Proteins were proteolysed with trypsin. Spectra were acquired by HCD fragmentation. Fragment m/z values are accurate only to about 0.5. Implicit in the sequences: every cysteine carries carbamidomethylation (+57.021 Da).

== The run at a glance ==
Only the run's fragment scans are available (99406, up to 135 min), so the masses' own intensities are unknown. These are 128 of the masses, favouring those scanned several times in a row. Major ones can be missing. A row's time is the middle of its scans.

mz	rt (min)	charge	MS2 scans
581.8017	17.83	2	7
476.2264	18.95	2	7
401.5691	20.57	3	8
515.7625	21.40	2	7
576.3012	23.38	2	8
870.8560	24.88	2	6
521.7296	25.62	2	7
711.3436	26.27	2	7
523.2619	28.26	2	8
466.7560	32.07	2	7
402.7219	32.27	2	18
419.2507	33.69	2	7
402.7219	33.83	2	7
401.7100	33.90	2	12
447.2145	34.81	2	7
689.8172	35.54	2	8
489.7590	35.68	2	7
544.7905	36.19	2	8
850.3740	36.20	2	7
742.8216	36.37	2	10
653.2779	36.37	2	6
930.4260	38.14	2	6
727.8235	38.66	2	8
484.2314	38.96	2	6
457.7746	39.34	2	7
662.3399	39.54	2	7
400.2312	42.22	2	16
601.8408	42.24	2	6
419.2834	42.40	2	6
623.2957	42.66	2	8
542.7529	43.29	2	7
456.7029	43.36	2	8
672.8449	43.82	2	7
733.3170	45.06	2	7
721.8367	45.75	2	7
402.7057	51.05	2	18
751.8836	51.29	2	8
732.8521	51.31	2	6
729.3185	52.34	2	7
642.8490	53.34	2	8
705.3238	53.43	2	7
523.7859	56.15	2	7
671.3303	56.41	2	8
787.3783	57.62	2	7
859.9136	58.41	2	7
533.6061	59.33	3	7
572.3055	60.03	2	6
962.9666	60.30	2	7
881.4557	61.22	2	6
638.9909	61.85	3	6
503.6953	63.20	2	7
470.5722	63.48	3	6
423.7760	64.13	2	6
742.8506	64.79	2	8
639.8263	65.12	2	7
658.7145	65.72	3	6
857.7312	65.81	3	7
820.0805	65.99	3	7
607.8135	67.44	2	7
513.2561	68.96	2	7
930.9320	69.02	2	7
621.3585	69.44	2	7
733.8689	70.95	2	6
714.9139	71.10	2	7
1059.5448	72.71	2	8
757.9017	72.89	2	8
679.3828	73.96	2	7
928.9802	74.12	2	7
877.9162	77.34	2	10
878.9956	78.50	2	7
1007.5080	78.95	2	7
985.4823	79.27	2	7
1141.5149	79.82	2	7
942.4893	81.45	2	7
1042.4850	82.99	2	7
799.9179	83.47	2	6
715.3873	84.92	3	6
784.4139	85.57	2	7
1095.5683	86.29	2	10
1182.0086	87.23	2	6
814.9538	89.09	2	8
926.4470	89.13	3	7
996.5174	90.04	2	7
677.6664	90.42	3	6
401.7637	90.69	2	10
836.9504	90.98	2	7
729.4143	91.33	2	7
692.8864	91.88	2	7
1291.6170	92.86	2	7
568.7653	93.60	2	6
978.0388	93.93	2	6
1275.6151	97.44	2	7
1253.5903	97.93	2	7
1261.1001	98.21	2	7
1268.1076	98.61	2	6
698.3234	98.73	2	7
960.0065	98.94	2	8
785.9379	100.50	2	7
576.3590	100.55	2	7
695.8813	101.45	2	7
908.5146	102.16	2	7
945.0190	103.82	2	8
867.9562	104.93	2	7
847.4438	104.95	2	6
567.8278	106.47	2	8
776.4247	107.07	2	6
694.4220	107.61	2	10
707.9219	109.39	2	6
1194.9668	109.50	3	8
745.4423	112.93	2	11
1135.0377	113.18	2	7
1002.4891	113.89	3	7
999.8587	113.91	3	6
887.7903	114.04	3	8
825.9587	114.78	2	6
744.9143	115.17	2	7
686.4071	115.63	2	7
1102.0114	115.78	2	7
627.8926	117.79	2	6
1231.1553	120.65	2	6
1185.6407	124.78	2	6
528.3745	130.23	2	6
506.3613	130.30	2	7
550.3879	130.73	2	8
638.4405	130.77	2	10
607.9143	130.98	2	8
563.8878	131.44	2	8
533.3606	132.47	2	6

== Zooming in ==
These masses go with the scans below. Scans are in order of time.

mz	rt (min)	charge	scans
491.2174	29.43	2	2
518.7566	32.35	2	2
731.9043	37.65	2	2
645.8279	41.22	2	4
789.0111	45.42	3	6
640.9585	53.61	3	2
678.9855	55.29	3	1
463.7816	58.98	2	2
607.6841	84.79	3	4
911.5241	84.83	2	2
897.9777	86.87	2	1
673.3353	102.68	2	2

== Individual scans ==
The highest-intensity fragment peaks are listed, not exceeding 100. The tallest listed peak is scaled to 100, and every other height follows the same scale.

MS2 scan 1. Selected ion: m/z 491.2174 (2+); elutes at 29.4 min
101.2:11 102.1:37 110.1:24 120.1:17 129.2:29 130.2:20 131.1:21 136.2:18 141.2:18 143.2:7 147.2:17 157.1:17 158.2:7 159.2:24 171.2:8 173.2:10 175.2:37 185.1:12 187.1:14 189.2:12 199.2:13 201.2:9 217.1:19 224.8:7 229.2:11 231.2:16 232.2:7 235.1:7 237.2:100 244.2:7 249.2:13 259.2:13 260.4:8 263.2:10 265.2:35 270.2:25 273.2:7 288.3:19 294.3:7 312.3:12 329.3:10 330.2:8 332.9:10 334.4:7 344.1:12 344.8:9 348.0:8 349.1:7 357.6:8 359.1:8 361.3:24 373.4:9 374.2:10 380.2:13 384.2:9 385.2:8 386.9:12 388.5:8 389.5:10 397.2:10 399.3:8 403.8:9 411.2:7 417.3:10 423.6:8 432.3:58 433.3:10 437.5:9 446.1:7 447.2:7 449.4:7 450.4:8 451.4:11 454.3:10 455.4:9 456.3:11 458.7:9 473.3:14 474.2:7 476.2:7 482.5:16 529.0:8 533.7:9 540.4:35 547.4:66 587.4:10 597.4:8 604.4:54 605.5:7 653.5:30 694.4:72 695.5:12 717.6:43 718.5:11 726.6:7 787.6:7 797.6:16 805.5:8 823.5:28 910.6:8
Possible identities:
1) ASEFDAADR, 0.99
Annotation: 694.4 (y6); 547.4 (y5); 432.3 (y4); 175.2 (y1); 823.5 (y7); 270.2 (b3-H2O); 361.3 (y3); 159.2 (b2); 131.1 (a2); 288.3 (b3); 141.2 (b2-H2O); 120.1 (imm. F); 482.5 (precursor-H2O(2+)); 695.5 (y6 isotope); 417.3 (b4-H2O); 433.3 (y4 isotope); 805.5 (y7-H2O); 910.6 (y8); 273.2 (y2-NH3)

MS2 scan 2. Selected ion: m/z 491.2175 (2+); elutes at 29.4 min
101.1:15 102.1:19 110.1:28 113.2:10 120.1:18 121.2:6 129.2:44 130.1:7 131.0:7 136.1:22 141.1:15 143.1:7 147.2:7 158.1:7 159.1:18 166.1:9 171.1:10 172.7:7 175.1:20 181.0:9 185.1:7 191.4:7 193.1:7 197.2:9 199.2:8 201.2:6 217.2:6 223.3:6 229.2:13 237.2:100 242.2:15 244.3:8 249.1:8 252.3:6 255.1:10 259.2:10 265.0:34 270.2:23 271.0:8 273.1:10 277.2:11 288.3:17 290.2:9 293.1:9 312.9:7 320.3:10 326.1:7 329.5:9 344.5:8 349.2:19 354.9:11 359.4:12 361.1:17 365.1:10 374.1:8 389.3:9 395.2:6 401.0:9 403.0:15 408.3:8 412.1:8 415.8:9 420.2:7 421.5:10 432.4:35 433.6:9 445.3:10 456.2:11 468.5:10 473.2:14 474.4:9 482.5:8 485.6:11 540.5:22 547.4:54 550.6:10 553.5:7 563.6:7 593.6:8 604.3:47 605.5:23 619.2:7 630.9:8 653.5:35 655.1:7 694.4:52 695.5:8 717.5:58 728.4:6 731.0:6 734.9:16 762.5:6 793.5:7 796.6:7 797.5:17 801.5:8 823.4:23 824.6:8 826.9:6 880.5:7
The same precursor as scan 1 and at about the same time. Recurring here: scan 1's b2, b3, y1, y3, y4, y5, y6 and y7.
Possible identities:
1) ASEFDAADR, 0.99
Annotation: 547.4 (y5); 694.4 (y6); 432.4 (y4); 270.2 (b3-H2O); 823.4 (y7); 175.1 (y1); 159.1 (b2); 120.1 (imm. F); 361.1 (y3); 288.3 (b3); 141.1 (b2-H2O); 290.2 (y2); 695.5 (y6 isotope); 824.6 (y7 isotope); 158.1 (y1-NH3)

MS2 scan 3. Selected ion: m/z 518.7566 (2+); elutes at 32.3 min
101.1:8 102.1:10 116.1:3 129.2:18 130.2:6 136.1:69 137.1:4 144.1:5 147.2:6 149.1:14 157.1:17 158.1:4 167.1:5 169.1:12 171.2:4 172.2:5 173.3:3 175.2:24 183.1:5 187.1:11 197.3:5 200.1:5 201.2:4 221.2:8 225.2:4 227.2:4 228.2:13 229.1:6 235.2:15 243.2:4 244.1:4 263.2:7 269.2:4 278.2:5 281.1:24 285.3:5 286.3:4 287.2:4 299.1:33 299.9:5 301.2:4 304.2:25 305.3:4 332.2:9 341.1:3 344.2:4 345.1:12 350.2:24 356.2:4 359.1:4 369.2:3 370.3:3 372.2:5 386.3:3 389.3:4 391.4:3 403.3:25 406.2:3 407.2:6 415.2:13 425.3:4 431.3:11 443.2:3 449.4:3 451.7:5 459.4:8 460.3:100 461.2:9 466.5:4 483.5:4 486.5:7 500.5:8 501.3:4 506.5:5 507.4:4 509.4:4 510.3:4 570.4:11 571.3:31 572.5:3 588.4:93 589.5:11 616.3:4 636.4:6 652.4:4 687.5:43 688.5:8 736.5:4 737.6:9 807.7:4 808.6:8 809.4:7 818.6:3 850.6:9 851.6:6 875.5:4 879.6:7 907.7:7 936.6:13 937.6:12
Possible identities:
1) EGYVQGVER, 0.99
Annotation: 460.3 (y4); 588.4 (y5); 136.1 (imm. Y); 687.5 (y6); 571.3 (y5-NH3); 403.3 (y3); 304.2 (y2); 175.2 (y1); 350.2 (b3); 157.1 (y1-H2O); 169.1 (b2-H2O); 187.1 (b2); 431.3 (b4-H2O); 570.4 (y5-H2O); 589.5 (y5 isotope); 102.1 (a1); 850.6 (y7); 332.2 (b3-H2O); 461.2 (y4 isotope); 688.5 (y6 isotope); 851.6 (y7 isotope); 616.3 (b6-H2O); 287.2 (y2-NH3); 449.4 (b4); 572.5 (y5-NH3 isotope)

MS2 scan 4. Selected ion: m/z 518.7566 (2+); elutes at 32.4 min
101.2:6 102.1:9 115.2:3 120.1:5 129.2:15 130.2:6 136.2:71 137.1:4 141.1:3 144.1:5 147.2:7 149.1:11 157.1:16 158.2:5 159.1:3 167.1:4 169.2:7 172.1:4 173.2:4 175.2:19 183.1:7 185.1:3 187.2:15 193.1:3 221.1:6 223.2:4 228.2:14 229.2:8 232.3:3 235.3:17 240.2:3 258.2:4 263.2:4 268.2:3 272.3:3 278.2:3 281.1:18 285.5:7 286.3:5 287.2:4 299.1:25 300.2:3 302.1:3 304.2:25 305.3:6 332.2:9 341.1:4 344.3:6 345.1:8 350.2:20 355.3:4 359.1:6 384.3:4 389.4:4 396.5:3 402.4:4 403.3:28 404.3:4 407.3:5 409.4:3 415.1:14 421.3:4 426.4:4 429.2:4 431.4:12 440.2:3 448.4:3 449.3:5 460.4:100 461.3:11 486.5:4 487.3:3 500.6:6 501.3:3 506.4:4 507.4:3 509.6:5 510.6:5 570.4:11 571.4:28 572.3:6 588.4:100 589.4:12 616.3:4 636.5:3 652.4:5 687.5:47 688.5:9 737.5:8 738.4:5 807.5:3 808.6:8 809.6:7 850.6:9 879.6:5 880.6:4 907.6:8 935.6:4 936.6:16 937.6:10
The same precursor as scan 3 and at about the same time. Recurring here: that scan's b4, y1, y2, y3, y4, y5, y6 and y7.
Possible identities:
1) EGYVQGVER, 0.99
Annotation: 460.4 (y4); 588.4 (y5); 136.2 (imm. Y); 687.5 (y6); 403.3 (y3); 571.4 (y5-NH3); 304.2 (y2); 350.2 (b3); 175.2 (y1); 157.1 (y1-H2O); 187.2 (b2); 431.4 (b4-H2O); 589.4 (y5 isotope); 570.4 (y5-H2O); 461.3 (y4 isotope); 688.5 (y6 isotope); 102.1 (a1); 332.2 (b3-H2O); 850.6 (y7); 907.6 (y8); 169.2 (b2-H2O); 572.3 (y5-NH3 isotope); 449.3 (b4); 616.3 (b6-H2O); 404.3 (y3 isotope)

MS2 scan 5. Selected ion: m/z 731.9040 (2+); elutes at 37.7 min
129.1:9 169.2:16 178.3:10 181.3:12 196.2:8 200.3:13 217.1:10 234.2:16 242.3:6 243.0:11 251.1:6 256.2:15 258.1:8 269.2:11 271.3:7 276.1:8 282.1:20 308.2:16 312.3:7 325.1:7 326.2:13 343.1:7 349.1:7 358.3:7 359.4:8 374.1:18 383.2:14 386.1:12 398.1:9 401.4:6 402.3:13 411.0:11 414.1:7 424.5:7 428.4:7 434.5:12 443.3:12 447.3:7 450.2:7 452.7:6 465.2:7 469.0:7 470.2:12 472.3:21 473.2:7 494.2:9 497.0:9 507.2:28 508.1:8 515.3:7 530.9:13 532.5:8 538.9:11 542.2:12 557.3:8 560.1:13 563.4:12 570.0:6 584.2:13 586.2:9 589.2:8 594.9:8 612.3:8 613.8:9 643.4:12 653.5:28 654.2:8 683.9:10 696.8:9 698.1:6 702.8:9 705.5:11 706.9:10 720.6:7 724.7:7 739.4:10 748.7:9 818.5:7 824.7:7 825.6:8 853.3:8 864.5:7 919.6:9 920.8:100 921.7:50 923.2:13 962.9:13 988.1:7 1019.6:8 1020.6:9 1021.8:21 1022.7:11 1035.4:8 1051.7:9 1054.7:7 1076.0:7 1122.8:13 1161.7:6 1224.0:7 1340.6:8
Possible identities:
1) AAPTTTPVAPAAAPAR, 0.99
Annotation: 920.8 (y10); 921.7 (y10 isotope); 653.5 (y7); 1021.8 (y11); 1122.8 (y12); 1022.7 (y11 isotope); 739.4 (b8); 696.8 (y15(2+)); 515.3 (a6); 1224.0 (y13); 724.7 (y8); 424.5 (b5-H2O)

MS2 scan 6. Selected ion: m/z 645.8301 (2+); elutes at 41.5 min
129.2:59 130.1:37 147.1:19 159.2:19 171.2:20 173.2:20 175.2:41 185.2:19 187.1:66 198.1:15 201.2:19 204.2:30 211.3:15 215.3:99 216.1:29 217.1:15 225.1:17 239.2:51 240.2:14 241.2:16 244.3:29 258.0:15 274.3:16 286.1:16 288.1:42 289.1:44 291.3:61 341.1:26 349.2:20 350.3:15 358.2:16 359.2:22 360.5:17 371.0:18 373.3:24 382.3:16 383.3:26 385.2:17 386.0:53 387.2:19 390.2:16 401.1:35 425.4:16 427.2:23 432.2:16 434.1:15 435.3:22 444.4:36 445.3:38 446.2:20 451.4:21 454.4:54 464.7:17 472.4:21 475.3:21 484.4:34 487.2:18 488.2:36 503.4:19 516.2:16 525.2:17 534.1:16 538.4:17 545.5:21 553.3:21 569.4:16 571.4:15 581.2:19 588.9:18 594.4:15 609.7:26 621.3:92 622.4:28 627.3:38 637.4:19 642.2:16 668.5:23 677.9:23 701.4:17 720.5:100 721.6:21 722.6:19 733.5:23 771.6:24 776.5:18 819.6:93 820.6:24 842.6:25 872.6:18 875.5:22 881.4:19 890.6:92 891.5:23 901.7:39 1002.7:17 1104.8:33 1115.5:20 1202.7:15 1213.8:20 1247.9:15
Possible identities:
1) GETLAVVGESGSGK, 0.99
Annotation: 720.5 (y8); 819.6 (y9); 621.3 (y7); 890.6 (y10); 187.1 (b2); 291.3 (y3); 129.2 (y1-H2O); 454.4 (b5-H2O); 288.1 (b3); 401.1 (b4); 1104.8 (y12); 204.2 (y2); 622.4 (y7 isotope); 383.3 (b4-H2O); 820.6 (y9 isotope); 373.3 (a4); 891.5 (y10 isotope); 435.3 (y5); 721.6 (y8 isotope); 553.3 (b6-H2O); 472.4 (b5); 159.2 (a2); 147.1 (y1); 274.3 (y3-NH3); 571.4 (b6)

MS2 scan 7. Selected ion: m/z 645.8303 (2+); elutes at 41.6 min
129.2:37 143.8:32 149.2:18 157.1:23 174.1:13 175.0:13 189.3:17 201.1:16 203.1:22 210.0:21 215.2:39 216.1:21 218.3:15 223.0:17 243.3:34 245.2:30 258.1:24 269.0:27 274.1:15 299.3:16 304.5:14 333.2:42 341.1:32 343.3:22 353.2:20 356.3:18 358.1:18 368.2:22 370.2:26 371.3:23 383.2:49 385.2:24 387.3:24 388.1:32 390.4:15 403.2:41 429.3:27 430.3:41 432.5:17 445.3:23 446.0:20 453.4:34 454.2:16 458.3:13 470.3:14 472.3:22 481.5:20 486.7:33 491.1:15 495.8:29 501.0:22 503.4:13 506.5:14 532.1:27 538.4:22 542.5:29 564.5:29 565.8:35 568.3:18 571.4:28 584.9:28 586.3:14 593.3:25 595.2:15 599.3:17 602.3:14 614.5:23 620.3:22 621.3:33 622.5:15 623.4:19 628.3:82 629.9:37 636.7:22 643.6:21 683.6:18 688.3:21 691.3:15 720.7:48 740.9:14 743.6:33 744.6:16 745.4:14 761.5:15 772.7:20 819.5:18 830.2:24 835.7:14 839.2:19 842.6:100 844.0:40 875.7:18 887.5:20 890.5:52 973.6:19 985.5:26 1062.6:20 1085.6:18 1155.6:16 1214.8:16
Same precursor as scan 6 and at about the same time. Recurring here: that scan's b5, b6, y7, y8, y9 and y10.
Possible identities:
1) GETLAVVGESGSGK, 0.90
Annotation: 890.5 (y10); 383.2 (b4-H2O); 720.7 (y8); 129.2 (y1-H2O); 621.3 (y7); 564.5 (y6); 571.4 (b6); 472.3 (b5); 446.0 (y10(2+)); 819.5 (y9); 622.5 (y7 isotope)

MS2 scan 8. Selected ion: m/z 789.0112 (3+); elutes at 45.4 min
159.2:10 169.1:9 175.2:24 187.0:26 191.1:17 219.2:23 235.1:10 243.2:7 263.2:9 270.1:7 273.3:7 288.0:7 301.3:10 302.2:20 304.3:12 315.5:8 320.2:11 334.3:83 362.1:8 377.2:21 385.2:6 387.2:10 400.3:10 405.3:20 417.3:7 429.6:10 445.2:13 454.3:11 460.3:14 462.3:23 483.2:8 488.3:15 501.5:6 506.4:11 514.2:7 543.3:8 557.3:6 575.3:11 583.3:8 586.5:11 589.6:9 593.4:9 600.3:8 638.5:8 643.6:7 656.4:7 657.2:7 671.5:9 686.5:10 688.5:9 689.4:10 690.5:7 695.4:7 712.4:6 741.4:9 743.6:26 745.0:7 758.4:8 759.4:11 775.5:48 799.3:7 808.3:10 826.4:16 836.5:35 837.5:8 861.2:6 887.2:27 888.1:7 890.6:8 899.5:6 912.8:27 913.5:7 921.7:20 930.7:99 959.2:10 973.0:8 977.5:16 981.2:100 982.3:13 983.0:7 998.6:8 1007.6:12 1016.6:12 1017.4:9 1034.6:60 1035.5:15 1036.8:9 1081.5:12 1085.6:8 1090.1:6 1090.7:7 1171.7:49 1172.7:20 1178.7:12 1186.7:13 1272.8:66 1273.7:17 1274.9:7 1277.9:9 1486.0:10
Possible identities:
1) ADFATSTGENVTHGSDSPESAER, 0.99
Annotation: 981.2 (y19(2+)); 930.7 (y18(2+)); 334.3 (b3); 1272.8 (y12); 1034.6 (y10); 1171.7 (y11); 775.5 (y7); 836.5 (y16(2+)); 887.2 (y17(2+)); 743.6 (y14(2+)); 187.0 (b2); 175.2 (y1); 462.3 (y4); 1172.7 (y11 isotope); 405.3 (b4); 1273.7 (y12 isotope); 977.5 (y9); 1035.5 (y10 isotope); 488.3 (b5-H2O); 1007.6 (y20-H2O(2+)); 304.3 (y2); 1016.6 (y20(2+) or y10-H2O); 575.3 (b6-H2O); 586.5 (y11(2+)); 506.4 (b5); 808.3 (y15(2+)); 387.2 (b4-H2O); 159.2 (a2); 169.1 (b2-H2O); 593.4 (b6); 688.5 (y6); 890.6 (y8); 758.4 (y7-NH3); 1090.1 (y21(2+))

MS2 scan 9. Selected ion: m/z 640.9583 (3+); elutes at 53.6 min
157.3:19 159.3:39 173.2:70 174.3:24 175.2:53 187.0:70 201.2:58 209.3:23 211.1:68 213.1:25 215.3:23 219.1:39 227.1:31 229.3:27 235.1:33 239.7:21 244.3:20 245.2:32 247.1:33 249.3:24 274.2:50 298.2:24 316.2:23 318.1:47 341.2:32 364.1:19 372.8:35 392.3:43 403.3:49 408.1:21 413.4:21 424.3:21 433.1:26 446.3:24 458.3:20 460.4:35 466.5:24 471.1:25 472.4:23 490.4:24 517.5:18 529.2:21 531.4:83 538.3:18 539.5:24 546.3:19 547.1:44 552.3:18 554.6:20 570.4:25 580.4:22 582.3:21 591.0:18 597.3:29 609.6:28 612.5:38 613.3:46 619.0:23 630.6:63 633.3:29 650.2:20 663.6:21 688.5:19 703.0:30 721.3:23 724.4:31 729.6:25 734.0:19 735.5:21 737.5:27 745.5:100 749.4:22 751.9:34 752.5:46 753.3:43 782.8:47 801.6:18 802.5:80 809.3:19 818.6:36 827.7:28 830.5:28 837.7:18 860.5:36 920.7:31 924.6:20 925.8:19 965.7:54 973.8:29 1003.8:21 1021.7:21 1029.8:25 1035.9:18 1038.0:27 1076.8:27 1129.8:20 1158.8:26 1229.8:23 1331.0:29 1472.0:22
Possible identities:
1) MDATAQELEEERDEVR, 0.99
Annotation: 531.4 (y8(2+)); 802.5 (y13(2+)); 175.2 (y1); 274.2 (y2); 403.3 (y3); 318.1 (b3); 392.3 (y9(3+)); 219.1 (a2); 860.5 (b8); 751.9 (y12(2+)); 247.1 (b2); 490.4 (b5)

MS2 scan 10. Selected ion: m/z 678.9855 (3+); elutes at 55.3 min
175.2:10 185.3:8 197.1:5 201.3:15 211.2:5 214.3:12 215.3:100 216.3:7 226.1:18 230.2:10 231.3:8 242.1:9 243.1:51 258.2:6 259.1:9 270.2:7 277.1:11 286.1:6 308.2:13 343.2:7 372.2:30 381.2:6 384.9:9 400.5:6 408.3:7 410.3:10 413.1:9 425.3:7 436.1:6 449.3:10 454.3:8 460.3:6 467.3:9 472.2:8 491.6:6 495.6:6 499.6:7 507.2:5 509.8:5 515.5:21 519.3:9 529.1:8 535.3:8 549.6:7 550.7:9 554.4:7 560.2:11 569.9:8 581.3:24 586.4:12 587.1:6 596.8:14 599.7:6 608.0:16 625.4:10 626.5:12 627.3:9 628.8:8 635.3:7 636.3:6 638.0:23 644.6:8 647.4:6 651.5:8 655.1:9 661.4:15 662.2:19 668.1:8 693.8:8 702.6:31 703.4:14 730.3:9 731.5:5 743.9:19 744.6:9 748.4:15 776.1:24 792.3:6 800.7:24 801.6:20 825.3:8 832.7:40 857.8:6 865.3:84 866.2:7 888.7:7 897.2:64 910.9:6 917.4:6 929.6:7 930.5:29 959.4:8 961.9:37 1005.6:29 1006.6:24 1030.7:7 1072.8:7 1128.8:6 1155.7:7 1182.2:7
Possible identities:
1) LEELM(ox)ELRPCPTCGGTR, 0.99
Annotation: 215.3 (a2); 897.2 (y15(2+)); 243.1 (b2); 832.7 (y14(2+)); 961.9 (y16(2+)); 702.6 (y12(2+)); 372.2 (b3); 1005.6 (y9); 776.1 (y13(2+)); 581.3 (y10(2+)); 638.0 (y11(2+)); 748.4 (y7); 175.2 (y1); 467.3 (b4-H2O); 651.5 (y6); 644.6 (b10(2+)); 1030.7 (b8); 258.2 (y2-H2O)

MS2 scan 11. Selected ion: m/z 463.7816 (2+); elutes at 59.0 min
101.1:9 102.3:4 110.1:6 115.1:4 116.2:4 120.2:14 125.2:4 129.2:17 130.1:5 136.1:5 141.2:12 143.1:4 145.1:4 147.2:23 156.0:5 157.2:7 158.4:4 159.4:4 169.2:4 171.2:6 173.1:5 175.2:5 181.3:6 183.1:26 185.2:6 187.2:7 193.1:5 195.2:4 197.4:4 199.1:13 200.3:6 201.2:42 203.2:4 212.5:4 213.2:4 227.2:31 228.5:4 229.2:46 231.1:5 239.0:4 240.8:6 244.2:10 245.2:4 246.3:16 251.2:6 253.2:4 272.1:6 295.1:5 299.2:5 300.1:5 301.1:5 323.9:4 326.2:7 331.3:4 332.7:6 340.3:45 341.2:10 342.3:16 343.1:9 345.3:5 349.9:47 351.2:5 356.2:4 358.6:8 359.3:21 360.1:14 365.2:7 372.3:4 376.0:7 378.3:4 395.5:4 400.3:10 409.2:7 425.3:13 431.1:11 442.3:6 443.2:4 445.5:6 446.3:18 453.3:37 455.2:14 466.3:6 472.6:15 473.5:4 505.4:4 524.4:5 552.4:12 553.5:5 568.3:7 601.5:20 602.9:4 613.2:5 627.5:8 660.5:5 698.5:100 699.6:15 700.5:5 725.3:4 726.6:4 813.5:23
Possible identities:
1) IDPELIVK, 0.99
Annotation: 698.5 (y6); 349.9 (y6(2+)); 229.2 (b2); 201.2 (a2); 147.2 (y1); 813.5 (y7); 359.3 (y3); 601.5 (y5); 129.2 (y1-H2O); 342.3 (y3-NH3); 246.3 (y2); 699.6 (y6 isotope); 326.2 (b3); 568.3 (b5)

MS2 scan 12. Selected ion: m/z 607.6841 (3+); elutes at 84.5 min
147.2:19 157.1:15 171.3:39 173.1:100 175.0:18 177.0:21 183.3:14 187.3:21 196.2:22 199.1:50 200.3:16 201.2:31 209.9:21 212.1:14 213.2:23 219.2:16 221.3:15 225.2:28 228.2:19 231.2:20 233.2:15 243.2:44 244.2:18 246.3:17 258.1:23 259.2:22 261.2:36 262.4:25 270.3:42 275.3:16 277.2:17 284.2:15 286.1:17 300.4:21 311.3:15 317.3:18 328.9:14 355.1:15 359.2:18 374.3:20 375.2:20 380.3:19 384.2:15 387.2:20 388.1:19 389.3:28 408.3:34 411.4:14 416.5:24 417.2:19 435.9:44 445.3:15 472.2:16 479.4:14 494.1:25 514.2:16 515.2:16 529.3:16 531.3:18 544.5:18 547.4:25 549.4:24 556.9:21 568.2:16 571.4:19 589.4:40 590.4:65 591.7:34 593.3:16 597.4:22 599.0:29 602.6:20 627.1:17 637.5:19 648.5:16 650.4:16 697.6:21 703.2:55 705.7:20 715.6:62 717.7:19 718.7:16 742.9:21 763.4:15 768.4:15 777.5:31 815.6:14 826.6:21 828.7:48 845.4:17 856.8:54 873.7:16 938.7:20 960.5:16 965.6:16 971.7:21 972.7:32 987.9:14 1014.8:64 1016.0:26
Possible identities:
1) LGVFPNVTHAAGLVAINK, 0.99
Annotation: 715.6 (b15-H2O(2+)); 703.2 (y14(2+)); 856.8 (y9); 828.7 (b8); 270.3 (b3); 171.3 (b2); 261.2 (y2); 597.4 (y12(2+)); 374.3 (y3); 147.2 (y1); 544.5 (y5); 965.6 (b9); 445.3 (y4)

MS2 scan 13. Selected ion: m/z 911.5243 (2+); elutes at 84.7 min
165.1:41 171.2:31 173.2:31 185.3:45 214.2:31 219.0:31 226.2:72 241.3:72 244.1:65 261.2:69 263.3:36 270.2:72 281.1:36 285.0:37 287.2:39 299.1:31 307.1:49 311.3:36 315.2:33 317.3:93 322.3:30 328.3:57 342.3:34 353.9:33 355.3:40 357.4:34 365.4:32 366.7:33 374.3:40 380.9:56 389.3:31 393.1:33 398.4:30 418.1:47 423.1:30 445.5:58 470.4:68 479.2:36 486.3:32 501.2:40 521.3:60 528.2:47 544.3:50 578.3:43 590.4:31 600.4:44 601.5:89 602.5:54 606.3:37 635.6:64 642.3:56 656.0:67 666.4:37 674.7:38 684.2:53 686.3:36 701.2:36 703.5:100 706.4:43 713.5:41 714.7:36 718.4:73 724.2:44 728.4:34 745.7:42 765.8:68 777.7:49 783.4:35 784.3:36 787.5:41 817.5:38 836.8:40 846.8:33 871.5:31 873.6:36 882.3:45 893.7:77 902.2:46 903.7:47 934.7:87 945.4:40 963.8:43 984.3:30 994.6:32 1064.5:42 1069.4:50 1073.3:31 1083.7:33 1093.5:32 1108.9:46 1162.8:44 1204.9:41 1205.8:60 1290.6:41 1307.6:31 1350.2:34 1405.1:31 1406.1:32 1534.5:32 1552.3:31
Possible identities:
1) LGVFPNVTHAAGLVAINK as its M+1 isotope, 0.55
Annotation: 270.2 (b3); 261.2 (y2); 445.5 (y4); 544.3 (y5); 902.2 (precursor-H2O(2+)); 374.3 (y3); 1406.1 (y14 isotope); 1405.1 (y14); 1307.6 (y13); 171.2 (b2)

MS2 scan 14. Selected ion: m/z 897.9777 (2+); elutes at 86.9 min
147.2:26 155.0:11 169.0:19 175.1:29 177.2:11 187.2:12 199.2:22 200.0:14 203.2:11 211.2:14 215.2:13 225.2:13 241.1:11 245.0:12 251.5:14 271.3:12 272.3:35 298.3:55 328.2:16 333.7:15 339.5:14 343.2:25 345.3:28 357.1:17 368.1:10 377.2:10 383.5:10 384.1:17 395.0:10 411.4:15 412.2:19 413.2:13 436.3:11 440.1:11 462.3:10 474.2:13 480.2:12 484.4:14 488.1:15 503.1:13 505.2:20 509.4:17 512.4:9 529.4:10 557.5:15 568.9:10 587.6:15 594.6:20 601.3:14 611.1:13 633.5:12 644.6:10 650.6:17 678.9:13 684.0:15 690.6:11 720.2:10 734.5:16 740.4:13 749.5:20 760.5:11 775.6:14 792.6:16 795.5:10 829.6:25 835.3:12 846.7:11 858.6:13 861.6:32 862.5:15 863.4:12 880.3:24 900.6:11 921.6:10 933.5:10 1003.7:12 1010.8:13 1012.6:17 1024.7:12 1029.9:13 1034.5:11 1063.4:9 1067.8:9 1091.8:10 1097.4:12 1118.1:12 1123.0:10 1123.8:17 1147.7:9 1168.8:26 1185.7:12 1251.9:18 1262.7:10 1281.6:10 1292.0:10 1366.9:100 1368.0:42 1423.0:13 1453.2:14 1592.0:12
Possible identities:
1) TLTLPTGSYTNVLTGEK, 0.80
Annotation: 1366.9 (y13); 298.3 (b3-H2O); 1368.0 (y13 isotope); 861.6 (y8); 147.2 (y1); 1168.8 (y11); 862.5 (y8 isotope); 411.4 (b4-H2O); 684.0 (y13(2+)); 215.2 (b2); 1024.7 (y9); 187.2 (a2); 760.5 (y7); 529.4 (y5-H2O)

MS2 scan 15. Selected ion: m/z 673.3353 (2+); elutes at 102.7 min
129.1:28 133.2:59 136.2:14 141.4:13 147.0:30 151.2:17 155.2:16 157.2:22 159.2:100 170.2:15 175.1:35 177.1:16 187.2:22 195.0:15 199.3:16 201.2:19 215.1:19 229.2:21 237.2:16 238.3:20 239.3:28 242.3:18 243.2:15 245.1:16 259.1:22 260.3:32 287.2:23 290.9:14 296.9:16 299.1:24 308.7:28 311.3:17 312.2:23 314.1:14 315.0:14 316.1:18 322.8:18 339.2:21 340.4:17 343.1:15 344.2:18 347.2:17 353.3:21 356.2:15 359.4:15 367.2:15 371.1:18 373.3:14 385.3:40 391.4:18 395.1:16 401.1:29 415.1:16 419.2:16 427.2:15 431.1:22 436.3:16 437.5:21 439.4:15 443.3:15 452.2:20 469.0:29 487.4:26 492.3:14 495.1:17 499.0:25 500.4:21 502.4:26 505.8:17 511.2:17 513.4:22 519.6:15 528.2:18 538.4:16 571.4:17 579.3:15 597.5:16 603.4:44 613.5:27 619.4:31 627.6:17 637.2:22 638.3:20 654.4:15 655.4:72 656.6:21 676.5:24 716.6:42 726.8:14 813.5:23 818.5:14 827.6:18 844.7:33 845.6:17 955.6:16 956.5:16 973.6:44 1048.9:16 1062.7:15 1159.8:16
Possible identities:
1) ADWEQLVEDIK, 0.99
Annotation: 603.4 (y5); 973.6 (y8); 716.6 (y6); 844.7 (y7); 260.3 (y2); 129.1 (y1-H2O); 502.4 (b4); 487.4 (y4-NH3 or y8(2+)); 187.2 (b2); 242.3 (y2-H2O); 845.6 (y7 isotope); 1159.8 (y9); 373.3 (b3)

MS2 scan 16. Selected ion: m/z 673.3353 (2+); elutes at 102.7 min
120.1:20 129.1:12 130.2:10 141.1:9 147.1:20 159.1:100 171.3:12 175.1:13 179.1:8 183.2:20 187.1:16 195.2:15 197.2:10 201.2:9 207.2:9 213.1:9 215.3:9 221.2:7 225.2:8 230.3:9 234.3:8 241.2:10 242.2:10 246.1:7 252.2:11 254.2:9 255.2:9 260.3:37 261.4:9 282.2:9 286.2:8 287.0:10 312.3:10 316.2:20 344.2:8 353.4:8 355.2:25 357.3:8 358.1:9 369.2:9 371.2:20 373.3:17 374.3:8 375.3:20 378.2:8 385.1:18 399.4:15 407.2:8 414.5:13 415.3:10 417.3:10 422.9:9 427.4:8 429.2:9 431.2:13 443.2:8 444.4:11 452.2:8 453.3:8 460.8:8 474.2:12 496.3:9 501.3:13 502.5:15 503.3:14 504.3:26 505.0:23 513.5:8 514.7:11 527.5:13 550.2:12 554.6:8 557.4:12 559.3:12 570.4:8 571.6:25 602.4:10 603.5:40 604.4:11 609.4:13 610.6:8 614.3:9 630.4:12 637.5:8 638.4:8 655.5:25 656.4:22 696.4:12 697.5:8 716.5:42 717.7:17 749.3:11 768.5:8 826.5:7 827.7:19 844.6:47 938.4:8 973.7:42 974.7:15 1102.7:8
Same precursor as scan 15 and at about the same time. Recurring here: scan 15's b2, b3, b4, y2, y5, y6, y7 and y8.
Possible identities:
1) ADWEQLVEDIK, 0.99
Annotation: 844.6 (y7); 716.5 (y6); 973.7 (y8); 603.5 (y5); 260.3 (y2); 504.3 (y4); 355.2 (b3-H2O); 375.3 (y3); 147.1 (y1); 717.7 (y6 isotope); 373.3 (b3); 187.1 (b2); 502.5 (b4); 974.7 (y8 isotope); 630.4 (b5); 474.2 (a4); 604.4 (y5 isotope); 357.3 (y3-H2O); 826.5 (y7-H2O)

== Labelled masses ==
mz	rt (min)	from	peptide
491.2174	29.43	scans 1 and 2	ASEFDAADR
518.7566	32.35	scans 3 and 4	EGYVQGVER
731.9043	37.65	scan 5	AAPTTTPVAPAAAPAR
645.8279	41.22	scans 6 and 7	GETLAVVGESGSGK
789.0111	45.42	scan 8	ADFATSTGENVTHGSDSPESAER
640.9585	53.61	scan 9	MDATAQELEEERDEVR
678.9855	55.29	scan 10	LEELM(ox)ELRPCPTCGGTR
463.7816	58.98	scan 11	IDPELIVK
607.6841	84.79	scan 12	LGVFPNVTHAAGLVAINK
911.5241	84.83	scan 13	LGVFPNVTHAAGLVAINK as its M+1 isotope (uncertain)
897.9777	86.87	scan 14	TLTLPTGSYTNVLTGEK (uncertain)
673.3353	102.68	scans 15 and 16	ADWEQLVEDIK